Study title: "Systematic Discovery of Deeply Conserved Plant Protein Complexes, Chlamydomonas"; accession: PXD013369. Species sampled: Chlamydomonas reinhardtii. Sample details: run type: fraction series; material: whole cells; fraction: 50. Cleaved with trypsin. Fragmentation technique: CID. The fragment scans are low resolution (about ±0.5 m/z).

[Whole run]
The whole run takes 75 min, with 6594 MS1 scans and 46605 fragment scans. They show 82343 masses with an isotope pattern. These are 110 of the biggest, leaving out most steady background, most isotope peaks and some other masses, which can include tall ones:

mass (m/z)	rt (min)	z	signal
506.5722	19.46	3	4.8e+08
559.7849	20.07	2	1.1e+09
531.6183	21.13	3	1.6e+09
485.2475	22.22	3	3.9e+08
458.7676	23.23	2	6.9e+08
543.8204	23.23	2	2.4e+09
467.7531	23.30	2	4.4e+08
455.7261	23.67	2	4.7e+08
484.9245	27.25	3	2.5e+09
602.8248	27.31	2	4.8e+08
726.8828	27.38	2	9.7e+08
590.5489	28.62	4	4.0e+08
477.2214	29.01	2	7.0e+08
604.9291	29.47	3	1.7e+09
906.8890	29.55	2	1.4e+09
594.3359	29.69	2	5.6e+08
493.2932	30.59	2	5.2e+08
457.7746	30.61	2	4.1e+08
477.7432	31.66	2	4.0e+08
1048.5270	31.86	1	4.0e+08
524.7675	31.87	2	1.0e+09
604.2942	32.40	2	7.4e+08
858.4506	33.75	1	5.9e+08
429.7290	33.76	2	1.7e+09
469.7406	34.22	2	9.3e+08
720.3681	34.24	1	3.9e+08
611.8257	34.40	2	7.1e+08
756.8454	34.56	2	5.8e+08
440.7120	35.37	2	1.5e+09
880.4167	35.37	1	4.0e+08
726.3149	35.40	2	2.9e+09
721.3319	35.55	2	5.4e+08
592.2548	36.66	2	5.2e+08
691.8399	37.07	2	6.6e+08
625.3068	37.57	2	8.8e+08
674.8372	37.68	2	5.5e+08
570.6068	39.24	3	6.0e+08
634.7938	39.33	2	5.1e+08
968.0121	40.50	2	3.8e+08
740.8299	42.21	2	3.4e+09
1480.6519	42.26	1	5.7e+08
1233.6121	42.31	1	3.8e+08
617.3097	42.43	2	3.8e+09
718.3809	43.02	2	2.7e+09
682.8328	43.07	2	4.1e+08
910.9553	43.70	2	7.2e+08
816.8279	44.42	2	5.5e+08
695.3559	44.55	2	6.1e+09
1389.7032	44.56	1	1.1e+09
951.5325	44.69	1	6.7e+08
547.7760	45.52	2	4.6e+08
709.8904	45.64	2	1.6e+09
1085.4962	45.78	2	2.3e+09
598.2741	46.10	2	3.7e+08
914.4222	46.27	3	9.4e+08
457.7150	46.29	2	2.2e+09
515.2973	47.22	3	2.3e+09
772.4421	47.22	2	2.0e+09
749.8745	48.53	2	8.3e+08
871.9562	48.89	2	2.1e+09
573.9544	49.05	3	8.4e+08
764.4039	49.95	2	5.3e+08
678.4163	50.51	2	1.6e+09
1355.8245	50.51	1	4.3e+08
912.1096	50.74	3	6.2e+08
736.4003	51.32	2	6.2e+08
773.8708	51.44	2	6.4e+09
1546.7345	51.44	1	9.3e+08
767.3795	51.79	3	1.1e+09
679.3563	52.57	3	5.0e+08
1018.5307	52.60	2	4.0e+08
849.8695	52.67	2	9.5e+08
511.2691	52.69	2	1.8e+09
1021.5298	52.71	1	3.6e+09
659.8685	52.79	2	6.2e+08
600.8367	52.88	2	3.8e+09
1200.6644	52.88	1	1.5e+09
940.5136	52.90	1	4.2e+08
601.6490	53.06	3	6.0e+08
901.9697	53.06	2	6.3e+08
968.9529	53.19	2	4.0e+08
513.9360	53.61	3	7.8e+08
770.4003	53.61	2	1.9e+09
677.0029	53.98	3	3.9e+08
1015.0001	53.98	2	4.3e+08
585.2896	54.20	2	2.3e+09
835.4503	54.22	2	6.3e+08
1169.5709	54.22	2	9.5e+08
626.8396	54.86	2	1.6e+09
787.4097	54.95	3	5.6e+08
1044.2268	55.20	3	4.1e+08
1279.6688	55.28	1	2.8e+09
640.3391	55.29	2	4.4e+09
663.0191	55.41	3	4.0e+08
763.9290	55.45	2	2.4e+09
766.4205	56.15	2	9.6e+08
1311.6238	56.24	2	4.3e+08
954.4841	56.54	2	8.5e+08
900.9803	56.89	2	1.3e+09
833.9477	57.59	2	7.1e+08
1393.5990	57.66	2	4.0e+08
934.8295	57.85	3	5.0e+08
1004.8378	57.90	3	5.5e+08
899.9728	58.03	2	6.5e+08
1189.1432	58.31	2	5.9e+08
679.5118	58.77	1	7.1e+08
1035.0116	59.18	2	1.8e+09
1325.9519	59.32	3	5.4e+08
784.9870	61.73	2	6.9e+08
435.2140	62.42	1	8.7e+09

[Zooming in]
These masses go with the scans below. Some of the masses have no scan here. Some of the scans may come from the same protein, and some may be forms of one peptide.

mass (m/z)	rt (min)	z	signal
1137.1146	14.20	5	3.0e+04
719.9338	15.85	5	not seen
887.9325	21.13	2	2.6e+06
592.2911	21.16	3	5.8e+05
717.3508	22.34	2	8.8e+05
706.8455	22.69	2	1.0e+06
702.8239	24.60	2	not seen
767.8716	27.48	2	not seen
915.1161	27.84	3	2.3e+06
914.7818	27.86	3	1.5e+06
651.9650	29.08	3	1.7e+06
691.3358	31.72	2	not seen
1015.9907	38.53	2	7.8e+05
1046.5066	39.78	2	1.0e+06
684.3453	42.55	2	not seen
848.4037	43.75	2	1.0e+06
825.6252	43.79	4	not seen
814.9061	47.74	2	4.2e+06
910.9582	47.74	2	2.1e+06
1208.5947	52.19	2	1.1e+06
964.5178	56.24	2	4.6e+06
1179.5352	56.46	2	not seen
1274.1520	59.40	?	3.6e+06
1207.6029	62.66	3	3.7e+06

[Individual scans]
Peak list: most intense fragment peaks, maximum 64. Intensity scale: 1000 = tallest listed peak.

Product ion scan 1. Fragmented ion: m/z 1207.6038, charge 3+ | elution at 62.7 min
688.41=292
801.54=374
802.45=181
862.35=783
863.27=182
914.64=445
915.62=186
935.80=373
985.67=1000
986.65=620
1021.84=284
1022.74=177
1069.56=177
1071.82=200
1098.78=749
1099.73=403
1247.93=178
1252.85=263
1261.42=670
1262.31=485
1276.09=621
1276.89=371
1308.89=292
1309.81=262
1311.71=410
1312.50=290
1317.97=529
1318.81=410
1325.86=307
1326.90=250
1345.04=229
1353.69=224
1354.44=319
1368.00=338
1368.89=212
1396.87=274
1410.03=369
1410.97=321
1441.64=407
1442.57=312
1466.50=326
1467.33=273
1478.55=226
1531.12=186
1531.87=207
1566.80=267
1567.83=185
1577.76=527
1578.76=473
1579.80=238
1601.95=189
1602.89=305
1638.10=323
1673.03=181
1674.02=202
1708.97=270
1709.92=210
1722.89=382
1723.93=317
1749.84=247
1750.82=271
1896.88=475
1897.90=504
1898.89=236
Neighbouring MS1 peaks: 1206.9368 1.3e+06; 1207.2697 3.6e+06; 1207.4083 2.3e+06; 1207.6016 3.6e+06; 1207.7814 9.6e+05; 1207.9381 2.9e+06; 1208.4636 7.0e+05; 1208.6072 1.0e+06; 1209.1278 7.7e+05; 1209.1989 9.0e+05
ID: AADFDAFFLAGGHGTVGDFPN(deam)DANLIALLEAAAAAGK with an M+1 precursor
Estimated confidence: likely, 70%
Other contenders: AADFDAFFLAGGHGTVGDFPNDAN(deam)LIALLEAAAAAGK with an M+1 precursor - long shot, 20%
Marked peaks, assuming the first: y8 at 688.41, y9 at 801.54, y9 M+1 at 802.45, y18²⁺ at 862.35, y10 at 914.64, y10 M+1 at 915.62, y11 at 985.67, y11 M+1 at 986.65, b10 at 1069.56, y22²⁺ at 1071.82, y12 at 1098.78, y12 M+1 at 1099.73, y26²⁺ at 1247.93, b25-H2O²⁺ at 1252.85, y27²⁺ at 1276.09, y28²⁺ at 1311.71, y14 at 1325.86, y14 M+1 at 1326.90, b27²⁺ at 1353.69, y15 at 1396.87, y30²⁺ at 1441.64, b30²⁺ at 1531.12, b31²⁺ at 1566.80, b16 at 1577.76, b16 M+1 at 1578.76, b33²⁺ at 1638.10, y34-H2O²⁺ at 1673.03, b35²⁺ at 1708.97, b18 at 1749.84, b18 M+1 at 1750.82, b19 at 1896.88, b19 M+1 at 1897.90

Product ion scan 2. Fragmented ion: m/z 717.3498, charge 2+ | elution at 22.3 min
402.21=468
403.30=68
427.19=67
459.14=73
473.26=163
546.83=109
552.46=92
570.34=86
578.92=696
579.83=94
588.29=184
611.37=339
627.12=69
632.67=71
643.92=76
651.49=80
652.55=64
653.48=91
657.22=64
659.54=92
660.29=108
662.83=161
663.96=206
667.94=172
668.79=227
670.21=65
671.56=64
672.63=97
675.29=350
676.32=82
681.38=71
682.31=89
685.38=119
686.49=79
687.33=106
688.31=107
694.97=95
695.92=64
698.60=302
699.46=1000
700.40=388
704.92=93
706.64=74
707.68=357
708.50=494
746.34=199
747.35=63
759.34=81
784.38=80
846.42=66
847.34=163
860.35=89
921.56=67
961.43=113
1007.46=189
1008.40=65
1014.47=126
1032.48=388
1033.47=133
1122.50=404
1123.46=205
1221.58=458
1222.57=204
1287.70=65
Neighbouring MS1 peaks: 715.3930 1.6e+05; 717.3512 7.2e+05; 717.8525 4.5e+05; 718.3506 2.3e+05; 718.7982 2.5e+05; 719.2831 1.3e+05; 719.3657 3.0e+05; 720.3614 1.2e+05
ID: VIVDC(cam)TASDAPASK
Estimated confidence: near certain, 99%
Marked peaks: y4 at 402.21, y4 M+1 at 403.30, b4 at 427.19, y5 at 473.26, y6-H2O or b5-NH3 at 570.34, y6 at 588.29, y12²⁺ at 611.37, y7-H2O at 657.22, a6 at 660.29, y13²⁺ at 667.94, b6-H2O at 670.21, y7 at 675.29, y7 M+1 at 676.32, b6 at 688.31, precursor-H2O²⁺ at 708.50, y8 at 746.34, y8 M+1 at 747.35, b7 at 759.34, b8 at 846.42, y9 at 847.34, b9 at 961.43, y10 at 1007.46, y10 M+1 at 1008.40, b10-H2O at 1014.47, b10 at 1032.48, b10 M+1 at 1033.47, y11 at 1122.50, y11 M+1 at 1123.46, y12 at 1221.58, y12 M+1 at 1222.57, b13 at 1287.70

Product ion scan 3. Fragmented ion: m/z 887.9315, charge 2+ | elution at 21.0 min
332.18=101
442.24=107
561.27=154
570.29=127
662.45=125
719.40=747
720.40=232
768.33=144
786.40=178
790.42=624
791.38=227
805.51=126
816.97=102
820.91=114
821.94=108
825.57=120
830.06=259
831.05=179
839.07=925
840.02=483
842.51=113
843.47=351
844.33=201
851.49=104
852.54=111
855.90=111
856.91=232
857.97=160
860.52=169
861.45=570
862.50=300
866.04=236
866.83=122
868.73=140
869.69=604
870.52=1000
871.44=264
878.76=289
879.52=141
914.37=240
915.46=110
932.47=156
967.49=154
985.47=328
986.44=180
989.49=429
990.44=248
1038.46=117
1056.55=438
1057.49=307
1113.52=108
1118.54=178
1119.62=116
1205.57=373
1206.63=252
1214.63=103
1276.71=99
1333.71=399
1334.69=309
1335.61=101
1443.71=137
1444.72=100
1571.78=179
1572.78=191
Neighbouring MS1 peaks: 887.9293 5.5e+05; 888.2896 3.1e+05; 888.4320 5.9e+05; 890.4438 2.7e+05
ID: AAEAVGASEGAAAGTSAAGAGK
Estimated confidence: near certain, 99%
Marked peaks: y4 at 332.18, b5 at 442.24, y7 at 561.27, b7 at 570.29, y8 at 662.45, y9 at 719.40, y9 M+1 at 720.40, b9-H2O at 768.33, b9 at 786.40, y10 at 790.42, y10 M+1 at 791.38, y20²⁺ at 816.97, b10 at 843.47, b10 M+1 at 844.33, y21²⁺ at 852.54, y11 at 861.45, y11 M+1 at 862.50, b11 at 914.37, y12 at 932.47, b12-H2O at 967.49, b12 at 985.47, b12 M+1 at 986.44, y13 at 989.49, y13 M+1 at 990.44, b13-H2O at 1038.46, b13 at 1056.55, b13 M+1 at 1057.49, b14 at 1113.52, y14 at 1118.54, y14 M+1 at 1119.62, y15 at 1205.57, y15 M+1 at 1206.63, b15 at 1214.63, y16 at 1276.71, y17 at 1333.71, y17 M+1 at 1334.69, b18 at 1443.71, b18 M+1 at 1444.72, b20 at 1571.78, b20 M+1 at 1572.78

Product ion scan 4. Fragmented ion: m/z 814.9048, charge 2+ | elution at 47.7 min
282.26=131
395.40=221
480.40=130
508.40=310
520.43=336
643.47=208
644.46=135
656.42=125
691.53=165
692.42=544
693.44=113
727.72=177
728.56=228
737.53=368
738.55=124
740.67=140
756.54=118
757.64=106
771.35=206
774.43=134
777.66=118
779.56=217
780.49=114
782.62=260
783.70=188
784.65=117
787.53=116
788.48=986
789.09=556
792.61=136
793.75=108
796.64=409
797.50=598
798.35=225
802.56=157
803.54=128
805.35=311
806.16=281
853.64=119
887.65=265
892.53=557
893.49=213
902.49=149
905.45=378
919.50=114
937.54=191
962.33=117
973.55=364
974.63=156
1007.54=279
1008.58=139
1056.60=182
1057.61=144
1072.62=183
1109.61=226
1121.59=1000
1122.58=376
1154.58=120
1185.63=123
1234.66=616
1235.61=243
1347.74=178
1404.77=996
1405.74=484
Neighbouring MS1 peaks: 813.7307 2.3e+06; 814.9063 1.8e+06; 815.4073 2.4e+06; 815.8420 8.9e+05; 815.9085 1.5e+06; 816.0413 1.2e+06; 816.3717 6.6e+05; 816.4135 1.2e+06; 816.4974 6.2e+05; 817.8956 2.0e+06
ID: SHGLINDSIGDMLTR
Estimated confidence: near certain, 99%
Marked peaks: b3 at 282.26, b4 at 395.40, a5 at 480.40, b5 at 508.40, y4 at 520.43, y6 at 692.42, y6 M+1 at 693.44, b7 at 737.53, b7 M+1 at 738.55, y7-H2O at 787.53, y7-NH3 at 788.48, y7 at 805.35, y8 at 892.53, y8 M+1 at 893.49, b9-H2O at 919.50, b9 at 937.54, y9 at 1007.54, y9 M+1 at 1008.58, b11 at 1109.61, y10 at 1121.59, y10 M+1 at 1122.58, y11 at 1234.66, y11 M+1 at 1235.61, y12 at 1347.74, y13 at 1404.77, y13 M+1 at 1405.74

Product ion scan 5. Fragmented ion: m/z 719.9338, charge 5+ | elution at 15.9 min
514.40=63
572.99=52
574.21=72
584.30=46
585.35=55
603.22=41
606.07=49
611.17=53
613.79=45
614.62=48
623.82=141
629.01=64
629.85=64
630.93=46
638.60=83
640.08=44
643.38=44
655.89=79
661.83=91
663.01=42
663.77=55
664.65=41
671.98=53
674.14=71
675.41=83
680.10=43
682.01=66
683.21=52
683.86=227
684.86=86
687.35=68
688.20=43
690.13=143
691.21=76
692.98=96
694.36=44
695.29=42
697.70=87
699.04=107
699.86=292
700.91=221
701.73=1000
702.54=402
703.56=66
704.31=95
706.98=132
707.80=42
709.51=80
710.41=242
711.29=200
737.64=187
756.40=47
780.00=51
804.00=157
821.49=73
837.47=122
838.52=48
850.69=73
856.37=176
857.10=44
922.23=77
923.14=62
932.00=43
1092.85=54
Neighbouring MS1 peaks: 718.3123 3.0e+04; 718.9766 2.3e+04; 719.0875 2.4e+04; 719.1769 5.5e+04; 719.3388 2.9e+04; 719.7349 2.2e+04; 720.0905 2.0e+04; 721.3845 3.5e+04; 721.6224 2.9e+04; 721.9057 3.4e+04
ID: no reliable match

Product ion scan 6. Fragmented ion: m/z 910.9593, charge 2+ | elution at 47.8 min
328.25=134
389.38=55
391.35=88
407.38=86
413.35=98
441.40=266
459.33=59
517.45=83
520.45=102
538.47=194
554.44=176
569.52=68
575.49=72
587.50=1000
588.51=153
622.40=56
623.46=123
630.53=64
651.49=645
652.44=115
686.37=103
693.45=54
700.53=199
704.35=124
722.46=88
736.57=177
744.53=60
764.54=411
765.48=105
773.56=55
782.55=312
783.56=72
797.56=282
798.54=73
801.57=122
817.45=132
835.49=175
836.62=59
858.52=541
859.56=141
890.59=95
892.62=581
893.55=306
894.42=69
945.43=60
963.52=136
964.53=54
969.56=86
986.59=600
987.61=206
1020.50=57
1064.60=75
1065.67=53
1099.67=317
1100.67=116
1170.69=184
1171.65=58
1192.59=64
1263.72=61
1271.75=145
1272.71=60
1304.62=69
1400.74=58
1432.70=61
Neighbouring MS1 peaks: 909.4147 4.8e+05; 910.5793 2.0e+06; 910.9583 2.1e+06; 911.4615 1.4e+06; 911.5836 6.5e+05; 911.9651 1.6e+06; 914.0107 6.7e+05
ID: SEGFETAIQGGNLQTLR
Estimated confidence: near certain, 99%
Marked peaks: y3 at 389.38, y4 at 517.45, y5 at 630.53, b6 at 651.49, b6 M+1 at 652.44, b7-H2O at 704.35, b7 at 722.46, y6 at 744.53, y7 at 801.57, b8-H2O at 817.45, b8 at 835.49, b8 M+1 at 836.62, y8 at 858.52, y8 M+1 at 859.56, b9-H2O at 945.43, b9 at 963.52, b9 M+1 at 964.53, y9-NH3 at 969.56, y9 at 986.59, y9 M+1 at 987.61, b10 at 1020.50, y10 at 1099.67, y10 M+1 at 1100.67, y11 at 1170.69, y11 M+1 at 1171.65, y12 at 1271.75, y12 M+1 at 1272.71, b13 at 1304.62, y13 at 1400.74, b14 at 1432.70

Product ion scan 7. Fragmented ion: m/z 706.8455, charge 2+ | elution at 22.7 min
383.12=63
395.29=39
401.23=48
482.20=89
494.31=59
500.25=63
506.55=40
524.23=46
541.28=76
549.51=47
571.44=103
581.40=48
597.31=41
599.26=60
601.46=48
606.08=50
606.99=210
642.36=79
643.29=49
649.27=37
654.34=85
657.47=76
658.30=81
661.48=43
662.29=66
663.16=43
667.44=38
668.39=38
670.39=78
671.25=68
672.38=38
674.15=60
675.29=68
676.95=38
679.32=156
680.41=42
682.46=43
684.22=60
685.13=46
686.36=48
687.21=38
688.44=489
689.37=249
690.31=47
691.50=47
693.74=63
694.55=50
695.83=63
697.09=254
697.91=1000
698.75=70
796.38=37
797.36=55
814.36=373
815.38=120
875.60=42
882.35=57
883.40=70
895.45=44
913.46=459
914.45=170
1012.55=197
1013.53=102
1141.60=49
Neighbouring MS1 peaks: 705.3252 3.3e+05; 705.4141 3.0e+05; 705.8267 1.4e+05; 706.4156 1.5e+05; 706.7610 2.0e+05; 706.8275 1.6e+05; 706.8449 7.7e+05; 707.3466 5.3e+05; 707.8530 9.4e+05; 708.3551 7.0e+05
ID: EAAEVVC(cam)LQEHK
Estimated confidence: near certain, 99%
Marked peaks: b4-H2O at 383.12, y3-H2O at 395.29, b4 at 401.23, b5-H2O at 482.20, b5 at 500.25, y4-NH3 at 524.23, y4 at 541.28, y9²⁺ at 571.44, b6 at 599.26, y10²⁺ at 606.99, y11²⁺ at 642.36, y5 at 654.34, precursor-H2O²⁺ at 697.91, y6-H2O at 796.38, y6-NH3 at 797.36, y6 at 814.36, y6 M+1 at 815.38, y7-H2O at 895.45, y7 at 913.46, y7 M+1 at 914.45, y8 at 1012.55, y8 M+1 at 1013.53, y9 at 1141.60

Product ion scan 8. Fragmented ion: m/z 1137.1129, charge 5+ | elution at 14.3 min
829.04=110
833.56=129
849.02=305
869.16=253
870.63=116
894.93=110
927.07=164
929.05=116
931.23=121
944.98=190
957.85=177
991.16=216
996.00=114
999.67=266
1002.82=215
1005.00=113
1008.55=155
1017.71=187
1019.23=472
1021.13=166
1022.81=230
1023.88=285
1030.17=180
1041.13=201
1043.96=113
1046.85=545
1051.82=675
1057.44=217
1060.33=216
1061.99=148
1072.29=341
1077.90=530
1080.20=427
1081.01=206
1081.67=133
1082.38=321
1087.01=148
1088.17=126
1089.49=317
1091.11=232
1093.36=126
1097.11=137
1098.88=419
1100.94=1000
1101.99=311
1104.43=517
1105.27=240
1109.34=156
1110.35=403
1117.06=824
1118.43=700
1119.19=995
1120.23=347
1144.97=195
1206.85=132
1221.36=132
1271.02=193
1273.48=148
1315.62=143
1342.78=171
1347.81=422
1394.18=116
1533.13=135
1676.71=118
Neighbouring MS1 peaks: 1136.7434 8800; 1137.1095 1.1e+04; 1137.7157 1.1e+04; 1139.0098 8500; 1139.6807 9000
ID: no confident match

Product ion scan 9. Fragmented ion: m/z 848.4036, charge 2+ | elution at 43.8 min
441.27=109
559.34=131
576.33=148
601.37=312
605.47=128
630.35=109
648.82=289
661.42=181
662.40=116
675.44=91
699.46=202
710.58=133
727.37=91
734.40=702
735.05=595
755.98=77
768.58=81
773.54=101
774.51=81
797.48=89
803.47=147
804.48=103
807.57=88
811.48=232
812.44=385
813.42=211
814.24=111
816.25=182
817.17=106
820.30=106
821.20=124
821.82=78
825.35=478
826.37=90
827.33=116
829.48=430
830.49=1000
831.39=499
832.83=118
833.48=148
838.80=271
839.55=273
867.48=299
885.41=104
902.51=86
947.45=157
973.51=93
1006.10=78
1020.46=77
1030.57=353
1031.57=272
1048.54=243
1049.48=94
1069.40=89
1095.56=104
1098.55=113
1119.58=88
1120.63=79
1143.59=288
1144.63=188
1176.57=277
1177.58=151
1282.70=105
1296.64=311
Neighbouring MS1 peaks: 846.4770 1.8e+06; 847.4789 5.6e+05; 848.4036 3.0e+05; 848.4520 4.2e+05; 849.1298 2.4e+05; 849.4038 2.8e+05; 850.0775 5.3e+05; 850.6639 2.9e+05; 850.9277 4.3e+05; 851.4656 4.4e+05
ID: ELGGYGATNSAVDGWAK
Estimated confidence: near certain, 99%
Marked peaks: b6-H2O or y5-NH3 at 559.34, y5 at 576.33, b7-H2O at 630.35, y6 at 675.44, y15²⁺ at 727.37, y8 at 833.48, precursor-H2O²⁺ at 839.55, y9 at 947.45, y10 at 1048.54, y10 M+1 at 1049.48, y11 at 1119.58, y12 at 1176.57, y12 M+1 at 1177.58

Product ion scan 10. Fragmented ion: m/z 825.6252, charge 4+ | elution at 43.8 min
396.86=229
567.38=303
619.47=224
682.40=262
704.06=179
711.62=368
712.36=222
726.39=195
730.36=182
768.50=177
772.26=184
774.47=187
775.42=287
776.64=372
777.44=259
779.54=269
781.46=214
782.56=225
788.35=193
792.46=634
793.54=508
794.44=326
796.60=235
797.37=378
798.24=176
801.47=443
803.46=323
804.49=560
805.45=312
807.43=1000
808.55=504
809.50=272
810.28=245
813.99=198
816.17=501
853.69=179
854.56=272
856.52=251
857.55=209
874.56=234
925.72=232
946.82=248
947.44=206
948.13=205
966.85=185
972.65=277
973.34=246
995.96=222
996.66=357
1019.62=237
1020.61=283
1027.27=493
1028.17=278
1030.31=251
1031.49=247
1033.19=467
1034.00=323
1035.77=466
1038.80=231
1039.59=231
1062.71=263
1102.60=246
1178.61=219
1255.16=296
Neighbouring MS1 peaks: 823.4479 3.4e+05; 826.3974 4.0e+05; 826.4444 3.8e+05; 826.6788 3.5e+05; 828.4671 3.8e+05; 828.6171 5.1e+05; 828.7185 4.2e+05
ID: LAQAGMHHEASLC(cam)WVC(cam)GGHTDQAVSYWAR with an M+1 precursor
Estimated confidence: near certain, 99%
Marked peaks: b11²⁺ at 567.38, y5 at 682.40, b13²⁺ at 704.06, y6 at 781.46, y14²⁺ at 804.49, y25³⁺ at 972.65, y17²⁺ at 1027.27, y28³⁺ at 1062.71, b20²⁺ at 1102.60, y10-H2O at 1178.61

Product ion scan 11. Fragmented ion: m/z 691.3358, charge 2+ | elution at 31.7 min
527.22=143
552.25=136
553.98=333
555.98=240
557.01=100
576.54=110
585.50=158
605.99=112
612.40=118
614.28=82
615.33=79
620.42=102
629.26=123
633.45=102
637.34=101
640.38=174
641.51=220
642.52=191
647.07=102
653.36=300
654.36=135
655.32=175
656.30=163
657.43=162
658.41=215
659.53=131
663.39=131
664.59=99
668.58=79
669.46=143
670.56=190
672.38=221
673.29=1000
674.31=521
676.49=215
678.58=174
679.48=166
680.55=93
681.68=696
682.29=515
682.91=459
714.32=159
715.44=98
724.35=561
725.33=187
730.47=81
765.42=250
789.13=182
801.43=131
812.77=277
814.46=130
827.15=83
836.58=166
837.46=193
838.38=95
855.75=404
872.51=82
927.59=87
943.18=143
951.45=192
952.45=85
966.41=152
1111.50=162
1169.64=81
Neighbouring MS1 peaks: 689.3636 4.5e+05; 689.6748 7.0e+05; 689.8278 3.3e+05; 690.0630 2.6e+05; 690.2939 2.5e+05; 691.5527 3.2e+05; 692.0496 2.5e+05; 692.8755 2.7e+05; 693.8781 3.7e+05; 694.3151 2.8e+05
ID: LGVC(cam)NLATC(cam)TGSK with an M+1 precursor
Estimated confidence: near certain, 99%
Marked peaks: b5-NH3 at 527.22, y5 at 552.25, y11²⁺ at 605.99, b6-NH3 at 640.38, y6 at 653.36, y6 M+1 at 654.36, precursor-H2O²⁺ at 681.68, y7 at 724.35, y7 M+1 at 725.33, y8 at 837.46, y8 M+1 at 838.38, y9 at 951.45, y9 M+1 at 952.45, y10 at 1111.50

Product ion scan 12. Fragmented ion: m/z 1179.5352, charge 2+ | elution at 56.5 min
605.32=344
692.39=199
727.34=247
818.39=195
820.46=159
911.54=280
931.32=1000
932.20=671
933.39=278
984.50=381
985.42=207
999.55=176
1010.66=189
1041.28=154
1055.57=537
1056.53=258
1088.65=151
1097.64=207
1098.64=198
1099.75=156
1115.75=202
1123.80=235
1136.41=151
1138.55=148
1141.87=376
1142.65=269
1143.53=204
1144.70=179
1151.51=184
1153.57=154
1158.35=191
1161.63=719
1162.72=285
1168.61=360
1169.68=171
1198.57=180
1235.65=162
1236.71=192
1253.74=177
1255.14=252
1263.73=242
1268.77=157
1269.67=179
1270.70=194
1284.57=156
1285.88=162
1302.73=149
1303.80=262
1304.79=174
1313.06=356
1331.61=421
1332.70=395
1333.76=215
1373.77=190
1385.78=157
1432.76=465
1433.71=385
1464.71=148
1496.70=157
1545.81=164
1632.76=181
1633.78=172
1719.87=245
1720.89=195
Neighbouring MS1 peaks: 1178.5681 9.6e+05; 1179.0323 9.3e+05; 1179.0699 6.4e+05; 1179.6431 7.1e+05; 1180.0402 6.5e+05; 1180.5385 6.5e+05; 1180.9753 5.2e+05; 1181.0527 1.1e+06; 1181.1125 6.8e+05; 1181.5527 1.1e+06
ID: FMC(cam)QASSLTYLAEQGFDFNK with an M+1 precursor
Estimated confidence: very likely, 90%
Marked peaks: y6 at 727.34, y8 at 984.50, y8 M+1 at 985.42, y9 at 1055.57, y9 M+1 at 1056.53, y10 at 1168.61, y10 M+1 at 1169.68, b11-H2O at 1284.57, b11 at 1302.73, y11 at 1331.61, y11 M+1 at 1332.70, b12 at 1373.77, y12 at 1432.76, y12 M+1 at 1433.71, y13 at 1545.81, y14 at 1632.76, y14 M+1 at 1633.78, y15 at 1719.87, y15 M+1 at 1720.89

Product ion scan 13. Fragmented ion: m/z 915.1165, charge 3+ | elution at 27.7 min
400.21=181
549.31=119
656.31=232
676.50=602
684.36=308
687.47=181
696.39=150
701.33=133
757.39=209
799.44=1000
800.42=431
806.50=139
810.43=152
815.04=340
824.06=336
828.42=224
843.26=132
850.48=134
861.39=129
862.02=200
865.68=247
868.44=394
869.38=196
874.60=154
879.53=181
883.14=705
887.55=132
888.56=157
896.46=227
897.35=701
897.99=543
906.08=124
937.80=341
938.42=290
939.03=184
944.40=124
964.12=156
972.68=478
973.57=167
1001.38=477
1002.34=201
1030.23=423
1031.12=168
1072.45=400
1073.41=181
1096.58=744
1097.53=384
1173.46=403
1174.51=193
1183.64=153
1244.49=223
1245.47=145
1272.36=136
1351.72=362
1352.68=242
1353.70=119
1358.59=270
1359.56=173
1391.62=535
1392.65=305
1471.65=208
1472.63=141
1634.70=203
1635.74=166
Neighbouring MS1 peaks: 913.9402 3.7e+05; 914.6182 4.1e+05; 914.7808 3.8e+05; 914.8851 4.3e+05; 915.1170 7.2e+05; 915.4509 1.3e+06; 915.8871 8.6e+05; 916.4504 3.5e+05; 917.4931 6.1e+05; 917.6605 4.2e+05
ID: HAATTTTPSPPNSQPASPAEPPETVTR with an M+1 precursor
Estimated confidence: toss-up, 60%
Other contenders: another sequence or form - toss-up, 40%
Marked peaks: y7²⁺ at 400.21, a7 at 656.31, y13²⁺ at 676.50, b7 at 684.36, b14-H2O²⁺ at 687.47, b14²⁺ at 696.39, y7 at 799.44, y7 M+1 at 800.42, b17-H2O²⁺ at 815.04, b17²⁺ at 824.06, b9-H2O at 850.48, b9 at 868.44, b9 M+1 at 869.38, y18²⁺ at 937.80, b20²⁺ at 972.68, y20²⁺ at 1030.23, y10 at 1096.58, y10 M+1 at 1097.53, y11 at 1183.64, y13 at 1351.72, y13 M+1 at 1352.68, b14 at 1391.62, b14 M+1 at 1392.65, b15-NH3 at 1471.65, b15-NH3 M+1 at 1472.63

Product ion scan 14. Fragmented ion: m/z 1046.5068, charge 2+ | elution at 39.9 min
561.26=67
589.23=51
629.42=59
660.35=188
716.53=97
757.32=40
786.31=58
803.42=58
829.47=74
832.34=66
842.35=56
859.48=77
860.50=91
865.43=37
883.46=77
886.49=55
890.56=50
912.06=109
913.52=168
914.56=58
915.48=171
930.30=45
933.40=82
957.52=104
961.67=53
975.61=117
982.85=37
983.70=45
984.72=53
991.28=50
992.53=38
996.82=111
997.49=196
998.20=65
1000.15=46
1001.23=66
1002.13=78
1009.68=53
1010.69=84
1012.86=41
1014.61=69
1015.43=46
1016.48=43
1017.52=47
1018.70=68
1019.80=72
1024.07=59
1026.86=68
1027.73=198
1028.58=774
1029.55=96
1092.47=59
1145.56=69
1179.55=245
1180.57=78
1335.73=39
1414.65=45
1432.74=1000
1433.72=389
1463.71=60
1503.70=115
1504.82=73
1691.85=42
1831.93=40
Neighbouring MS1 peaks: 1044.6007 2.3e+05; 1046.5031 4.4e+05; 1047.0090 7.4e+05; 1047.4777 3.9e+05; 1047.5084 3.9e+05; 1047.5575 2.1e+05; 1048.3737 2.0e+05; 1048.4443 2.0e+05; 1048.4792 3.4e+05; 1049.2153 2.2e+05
ID: AVVMGMAPGVSTTSSSPDGVNK
Estimated confidence: near certain, 99%
Marked peaks: a6 at 561.26, b6 at 589.23, y6 at 629.42, b7 at 660.35, y7 at 716.53, b8 at 757.32, y8 at 803.42, y9 at 890.56, y19²⁺ at 912.06, b10 at 913.52, b10 M+1 at 914.56, y20²⁺ at 961.67, y11 at 1092.47, y12 at 1179.55, y12 M+1 at 1180.57, y14 at 1335.73, y15-H2O at 1414.65, y15 at 1432.74, y15 M+1 at 1433.72, b16 at 1463.71, y16 at 1503.70, y16 M+1 at 1504.82, y18 at 1691.85, b20 at 1831.93

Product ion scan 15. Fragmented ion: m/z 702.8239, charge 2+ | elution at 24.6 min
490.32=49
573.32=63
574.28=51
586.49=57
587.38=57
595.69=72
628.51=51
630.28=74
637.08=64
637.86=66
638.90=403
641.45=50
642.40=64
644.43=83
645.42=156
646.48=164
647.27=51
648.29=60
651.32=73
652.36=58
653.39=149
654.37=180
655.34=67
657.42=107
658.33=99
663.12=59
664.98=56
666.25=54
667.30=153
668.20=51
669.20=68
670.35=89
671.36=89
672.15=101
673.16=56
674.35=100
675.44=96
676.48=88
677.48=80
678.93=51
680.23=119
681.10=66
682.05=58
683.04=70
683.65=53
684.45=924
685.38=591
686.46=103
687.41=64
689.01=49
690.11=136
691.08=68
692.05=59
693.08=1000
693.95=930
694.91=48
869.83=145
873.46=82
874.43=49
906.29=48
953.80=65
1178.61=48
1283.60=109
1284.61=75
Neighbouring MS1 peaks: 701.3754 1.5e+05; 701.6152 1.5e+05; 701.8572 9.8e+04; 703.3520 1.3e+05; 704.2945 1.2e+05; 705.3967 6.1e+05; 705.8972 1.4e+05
ID: no peptide assigned

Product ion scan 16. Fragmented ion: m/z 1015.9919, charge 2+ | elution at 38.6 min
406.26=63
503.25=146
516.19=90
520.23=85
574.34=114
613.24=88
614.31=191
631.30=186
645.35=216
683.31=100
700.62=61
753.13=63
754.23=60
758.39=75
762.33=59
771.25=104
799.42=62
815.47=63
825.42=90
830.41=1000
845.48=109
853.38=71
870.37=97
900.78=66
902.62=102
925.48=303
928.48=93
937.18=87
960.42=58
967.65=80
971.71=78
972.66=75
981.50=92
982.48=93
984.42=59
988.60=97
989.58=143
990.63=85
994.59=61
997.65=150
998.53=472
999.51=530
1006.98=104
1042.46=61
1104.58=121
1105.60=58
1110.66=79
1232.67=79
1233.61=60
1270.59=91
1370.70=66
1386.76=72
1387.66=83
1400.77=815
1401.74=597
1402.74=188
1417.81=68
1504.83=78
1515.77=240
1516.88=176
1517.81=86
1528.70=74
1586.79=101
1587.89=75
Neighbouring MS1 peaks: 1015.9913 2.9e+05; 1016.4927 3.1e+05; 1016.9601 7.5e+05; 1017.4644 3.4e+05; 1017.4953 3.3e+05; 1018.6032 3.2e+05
ID: ASSGAAADPAQDSSGLAASLQR
Estimated confidence: near certain, 99%
Marked peaks: y4 at 503.25, b7 at 516.19, y5 at 574.34, b8-H2O at 613.24, b8-NH3 at 614.31, b8 at 631.30, y6 at 645.35, b10 at 799.42, y8 at 815.47, y9 at 902.62, y20²⁺ at 937.18, y10 at 989.58, y10 M+1 at 990.63, precursor-H2O²⁺ at 1006.98, b12 at 1042.46, y11 at 1104.58, y11 M+1 at 1105.60, y12 at 1232.67, y12 M+1 at 1233.61, b16 at 1386.76, y14 at 1400.77, y14 M+1 at 1401.74, y15 at 1515.77, y15 M+1 at 1516.88, b18 at 1528.70, y16 at 1586.79, y16 M+1 at 1587.89

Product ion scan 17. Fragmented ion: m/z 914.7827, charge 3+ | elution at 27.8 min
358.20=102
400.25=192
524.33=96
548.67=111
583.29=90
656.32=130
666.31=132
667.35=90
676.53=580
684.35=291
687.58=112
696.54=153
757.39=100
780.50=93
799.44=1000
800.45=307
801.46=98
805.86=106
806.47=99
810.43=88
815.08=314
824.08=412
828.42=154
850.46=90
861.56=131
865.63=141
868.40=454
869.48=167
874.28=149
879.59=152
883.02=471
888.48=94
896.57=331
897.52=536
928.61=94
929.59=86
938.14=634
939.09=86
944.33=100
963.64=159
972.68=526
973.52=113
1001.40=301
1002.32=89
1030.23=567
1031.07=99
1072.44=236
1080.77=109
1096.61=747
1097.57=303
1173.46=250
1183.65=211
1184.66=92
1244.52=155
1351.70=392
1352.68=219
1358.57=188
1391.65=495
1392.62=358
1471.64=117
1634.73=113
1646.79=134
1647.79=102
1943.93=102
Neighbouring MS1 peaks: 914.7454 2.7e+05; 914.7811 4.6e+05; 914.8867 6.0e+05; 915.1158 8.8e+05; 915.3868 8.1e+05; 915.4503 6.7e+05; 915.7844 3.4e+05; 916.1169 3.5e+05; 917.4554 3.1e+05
ID: HAATTTTPSPPNSQPASPAEPPETVTR
Estimated confidence: very likely, 90%
Marked peaks: y3-NH3 at 358.20, y7²⁺ at 400.25, b6 at 583.29, a7 at 656.32, b7-H2O at 666.31, y13²⁺ at 676.53, b7 at 684.35, b14-H2O²⁺ at 687.58, b14²⁺ at 696.54, b16²⁺ at 780.50, y7 at 799.44, y7 M+1 at 800.45, b17-H2O²⁺ at 815.08, b17²⁺ at 824.08, b9-H2O at 850.46, b9 at 868.40, b9 M+1 at 869.48, y8 at 928.61, y18²⁺ at 938.14, b20-H2O²⁺ at 963.64, b20²⁺ at 972.68, y20²⁺ at 1030.23, y21²⁺ at 1080.77, y10 at 1096.61, y10 M+1 at 1097.57, y11 at 1183.65, y13 at 1351.70, y13 M+1 at 1352.68, b14 at 1391.65, b14 M+1 at 1392.62, b17 at 1646.79, b17 M+1 at 1647.79, b20 at 1943.93

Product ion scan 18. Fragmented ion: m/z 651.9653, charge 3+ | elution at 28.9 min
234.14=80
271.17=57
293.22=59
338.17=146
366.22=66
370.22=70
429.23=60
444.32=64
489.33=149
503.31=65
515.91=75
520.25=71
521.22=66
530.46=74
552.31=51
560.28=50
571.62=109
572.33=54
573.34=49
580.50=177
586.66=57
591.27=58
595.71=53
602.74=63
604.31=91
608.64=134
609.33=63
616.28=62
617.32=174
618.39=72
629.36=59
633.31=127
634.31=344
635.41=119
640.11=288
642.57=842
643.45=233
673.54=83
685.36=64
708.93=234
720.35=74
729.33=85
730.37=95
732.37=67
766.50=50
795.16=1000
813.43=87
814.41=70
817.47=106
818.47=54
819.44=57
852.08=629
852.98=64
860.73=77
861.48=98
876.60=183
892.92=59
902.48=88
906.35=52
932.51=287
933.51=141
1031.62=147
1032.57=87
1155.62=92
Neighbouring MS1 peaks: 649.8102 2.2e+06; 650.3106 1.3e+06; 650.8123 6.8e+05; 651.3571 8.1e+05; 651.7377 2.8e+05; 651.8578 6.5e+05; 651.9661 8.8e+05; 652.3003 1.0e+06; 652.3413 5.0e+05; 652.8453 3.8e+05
ID: unknown

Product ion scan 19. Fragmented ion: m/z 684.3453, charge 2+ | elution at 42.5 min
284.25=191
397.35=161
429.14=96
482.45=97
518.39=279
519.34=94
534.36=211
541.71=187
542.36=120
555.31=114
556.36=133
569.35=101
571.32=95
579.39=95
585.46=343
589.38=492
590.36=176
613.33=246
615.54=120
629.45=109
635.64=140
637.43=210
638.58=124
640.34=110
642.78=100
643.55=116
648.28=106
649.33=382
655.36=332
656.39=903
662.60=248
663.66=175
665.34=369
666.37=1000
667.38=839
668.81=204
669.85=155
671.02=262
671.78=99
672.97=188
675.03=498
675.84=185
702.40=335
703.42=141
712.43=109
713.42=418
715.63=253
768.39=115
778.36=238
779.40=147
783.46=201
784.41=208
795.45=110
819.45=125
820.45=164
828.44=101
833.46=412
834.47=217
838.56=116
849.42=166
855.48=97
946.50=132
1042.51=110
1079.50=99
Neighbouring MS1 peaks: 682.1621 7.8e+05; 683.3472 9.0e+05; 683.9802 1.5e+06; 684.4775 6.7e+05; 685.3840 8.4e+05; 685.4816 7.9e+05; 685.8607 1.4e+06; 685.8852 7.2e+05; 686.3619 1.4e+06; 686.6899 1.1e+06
ID: YADALMIANTAGR with an M+1 precursor
Estimated confidence: very likely, 90%
Marked peaks: y5 at 518.39, y5 M+1 at 519.34, b5 at 534.36, y6-H2O at 571.32, y6 at 589.38, y6 M+1 at 590.36, b6 at 665.34, precursor-H2O²⁺ at 675.03, y7 at 702.40, y7 M+1 at 703.42, b7 at 778.36, b7 M+1 at 779.40, y8 at 833.46, y8 M+1 at 834.47, b8 at 849.42, y9 or b9-NH3 at 946.50

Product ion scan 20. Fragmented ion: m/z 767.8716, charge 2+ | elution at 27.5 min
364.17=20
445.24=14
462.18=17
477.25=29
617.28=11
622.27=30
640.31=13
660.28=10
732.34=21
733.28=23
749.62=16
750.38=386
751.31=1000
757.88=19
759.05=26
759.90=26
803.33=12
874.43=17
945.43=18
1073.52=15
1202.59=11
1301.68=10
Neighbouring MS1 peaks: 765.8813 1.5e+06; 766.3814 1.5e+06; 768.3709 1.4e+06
ID: not identified

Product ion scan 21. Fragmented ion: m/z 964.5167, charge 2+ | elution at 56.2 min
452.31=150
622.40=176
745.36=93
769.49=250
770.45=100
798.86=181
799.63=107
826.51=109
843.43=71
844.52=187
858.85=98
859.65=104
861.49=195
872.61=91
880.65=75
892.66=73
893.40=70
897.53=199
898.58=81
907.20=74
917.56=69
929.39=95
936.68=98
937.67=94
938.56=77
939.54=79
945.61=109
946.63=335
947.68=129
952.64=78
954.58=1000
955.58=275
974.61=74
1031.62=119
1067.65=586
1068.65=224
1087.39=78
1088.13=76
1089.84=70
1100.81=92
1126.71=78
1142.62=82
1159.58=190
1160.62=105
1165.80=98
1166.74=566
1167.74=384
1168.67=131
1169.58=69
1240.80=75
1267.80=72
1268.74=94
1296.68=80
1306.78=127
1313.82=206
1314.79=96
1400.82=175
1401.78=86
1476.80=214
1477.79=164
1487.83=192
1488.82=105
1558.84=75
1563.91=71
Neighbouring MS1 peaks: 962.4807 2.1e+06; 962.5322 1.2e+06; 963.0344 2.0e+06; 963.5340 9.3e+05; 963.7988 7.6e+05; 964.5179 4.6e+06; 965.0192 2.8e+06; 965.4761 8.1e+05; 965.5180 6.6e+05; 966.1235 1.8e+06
ID: IANAASSFVIGQFGISAFK
Estimated confidence: near certain, 99%
Marked peaks: y4 at 452.31, y6 at 622.40, b8-NH3 at 745.36, y7 at 769.49, y7 M+1 at 770.45, b9-H2O at 843.43, b9-NH3 at 844.52, b9 at 861.49, y17²⁺ at 872.61, y8-NH3 at 880.65, y8 at 897.53, y8 M+1 at 898.58, a10 at 946.63, y9 at 954.58, b10 at 974.61, b11 at 1031.62, y10 at 1067.65, y10 M+1 at 1068.65, b12-NH3 at 1142.62, b12 at 1159.58, b12 M+1 at 1160.62, y11 at 1166.74, y11 M+1 at 1167.74, y12-NH3 at 1296.68, b13 at 1306.78, y12 at 1313.82, y12 M+1 at 1314.79, y13 at 1400.82, y13 M+1 at 1401.78, b15 at 1476.80, b15 M+1 at 1477.79, y14 at 1487.83, y14 M+1 at 1488.82, y15 at 1558.84, b16 at 1563.91

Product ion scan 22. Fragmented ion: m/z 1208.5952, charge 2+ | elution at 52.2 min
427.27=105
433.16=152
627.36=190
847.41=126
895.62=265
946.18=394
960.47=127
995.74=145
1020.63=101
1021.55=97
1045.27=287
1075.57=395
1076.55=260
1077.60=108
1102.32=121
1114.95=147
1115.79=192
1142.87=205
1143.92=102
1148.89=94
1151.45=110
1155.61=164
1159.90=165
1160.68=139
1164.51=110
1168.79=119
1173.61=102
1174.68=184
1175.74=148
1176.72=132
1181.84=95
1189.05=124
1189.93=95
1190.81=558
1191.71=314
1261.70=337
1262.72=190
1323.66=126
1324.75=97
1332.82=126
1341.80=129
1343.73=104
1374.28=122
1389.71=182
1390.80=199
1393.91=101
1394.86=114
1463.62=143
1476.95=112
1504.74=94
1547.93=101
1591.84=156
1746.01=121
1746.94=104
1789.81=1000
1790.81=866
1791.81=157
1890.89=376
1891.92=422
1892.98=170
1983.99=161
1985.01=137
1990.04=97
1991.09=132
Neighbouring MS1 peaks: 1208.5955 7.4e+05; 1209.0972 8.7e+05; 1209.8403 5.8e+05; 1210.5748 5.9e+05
ID: DVLVVTPTSDGASVDLDEAVSNGR
Estimated confidence: near certain, 99%
Marked peaks: b4 at 427.27, y4 at 433.16, b6 at 627.36, y8 at 847.41, y18²⁺ at 895.62, y19²⁺ at 946.18, y9 at 960.47, y20²⁺ at 995.74, y21²⁺ at 1045.27, y10 at 1075.57, y10 M+1 at 1076.55, b12 at 1155.61, y11 at 1174.68, y11 M+1 at 1175.74, y12 at 1261.70, y12 M+1 at 1262.72, b14-H2O at 1323.66, b14-H2O M+1 at 1324.75, b14 at 1341.80, y14 at 1389.71, y14 M+1 at 1390.80, y15 at 1504.74, y16 at 1591.84, y18 at 1789.81, y18 M+1 at 1790.81, y19 at 1890.89, y19 M+1 at 1891.92, b20 at 1983.99, b20 M+1 at 1985.01, y20 at 1990.04, y20 M+1 at 1991.09

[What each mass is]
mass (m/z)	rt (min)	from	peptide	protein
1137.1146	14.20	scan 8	unknown	-
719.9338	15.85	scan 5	unknown	-
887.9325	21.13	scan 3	AAEAVGASEGAAAGTSAAGAGK	Uncharacterized protein (A0A2K3E197)
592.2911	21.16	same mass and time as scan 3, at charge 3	AAEAVGASEGAAAGTSAAGAGK	Uncharacterized protein (A0A2K3E197)
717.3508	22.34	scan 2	VIVDC(cam)TASDAPASK	ACT domain-containing protein (A0A2K3CNJ5)
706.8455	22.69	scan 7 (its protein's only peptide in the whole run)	EAAEVVC(cam)LQEHK	DNA-(apurinic or apyrimidinic site) endonuclease (A0A2K3DXE2) (rests on one peptide)
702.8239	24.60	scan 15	unknown	-
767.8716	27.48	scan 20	unknown	-
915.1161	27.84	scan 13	HAATTTTPSPPNSQPASPAEPPETVTR with an M+1 precursor (uncertain)	Uncharacterized protein (A0A2K3E197), if the peptide is right
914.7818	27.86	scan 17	HAATTTTPSPPNSQPASPAEPPETVTR	Uncharacterized protein (A0A2K3E197)
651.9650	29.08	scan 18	unknown	-
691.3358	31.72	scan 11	LGVC(cam)NLATC(cam)TGSK with an M+1 precursor	Uncharacterized protein (A8J5T5)
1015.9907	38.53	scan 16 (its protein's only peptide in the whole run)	ASSGAAADPAQDSSGLAASLQR	Rab-GAP TBC domain-containing protein (A0A2K3E0C8) (rests on one peptide)
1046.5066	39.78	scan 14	AVVMGMAPGVSTTSSSPDGVNK	Uncharacterized protein (A8J5T5)
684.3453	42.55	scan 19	YADALMIANTAGR with an M+1 precursor	Uncharacterized protein (A8J5T5)
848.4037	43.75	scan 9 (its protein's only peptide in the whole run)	ELGGYGATNSAVDGWAK	ARID domain-containing protein (A0A2K3E7W3) (rests on one peptide)
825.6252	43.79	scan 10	LAQAGMHHEASLC(cam)WVC(cam)GGHTDQAVSYWAR with an M+1 precursor	Uncharacterized protein (A8J5T5)
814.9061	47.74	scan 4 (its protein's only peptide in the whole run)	SHGLINDSIGDMLTR	rps8 (rests on one peptide)
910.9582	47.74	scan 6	SEGFETAIQGGNLQTLR	Uncharacterized protein (A8J5T5)
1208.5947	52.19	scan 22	DVLVVTPTSDGASVDLDEAVSNGR	ACT domain-containing protein (A0A2K3CNJ5)
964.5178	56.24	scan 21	IANAASSFVIGQFGISAFK	Uncharacterized protein (A0A2K3E197)
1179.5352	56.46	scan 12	FMC(cam)QASSLTYLAEQGFDFNK with an M+1 precursor	Uncharacterized protein (A0A2K3E197)
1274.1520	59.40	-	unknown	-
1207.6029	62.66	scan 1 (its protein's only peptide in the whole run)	AADFDAFFLAGGHGTVGDFPN(deam)DANLIALLEAAAAAGK with an M+1 precursor (uncertain)	DJ-1/PfpI domain-containing protein (A0A2K3E4Y8) (rests on one peptide)

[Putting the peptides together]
- Scans 2 and 22: 2 peptides of ACT domain-containing protein (CHLRE_18g749447v5, A0A2K3CNJ5). These scans cover residues 243-266 and 651-664 of its 923 residues.
- Scans 3, 12, 17 and 21: 4 peptides of Uncharacterized protein (CHLRE_02g090276v5, A0A2K3E197). These scans cover residues 75-101, 151-169, 213-232 and 505-526 of its 680 residues. Scan 13 may belong here too.
- Scans 6, 10, 11, 14 and 19: 5 peptides of Uncharacterized protein (CHLRE_12g522450v5, A8J5T5). These scans cover residues 338-350, 434-450, 658-670, 739-767 and 787-808 of its 1313 residues.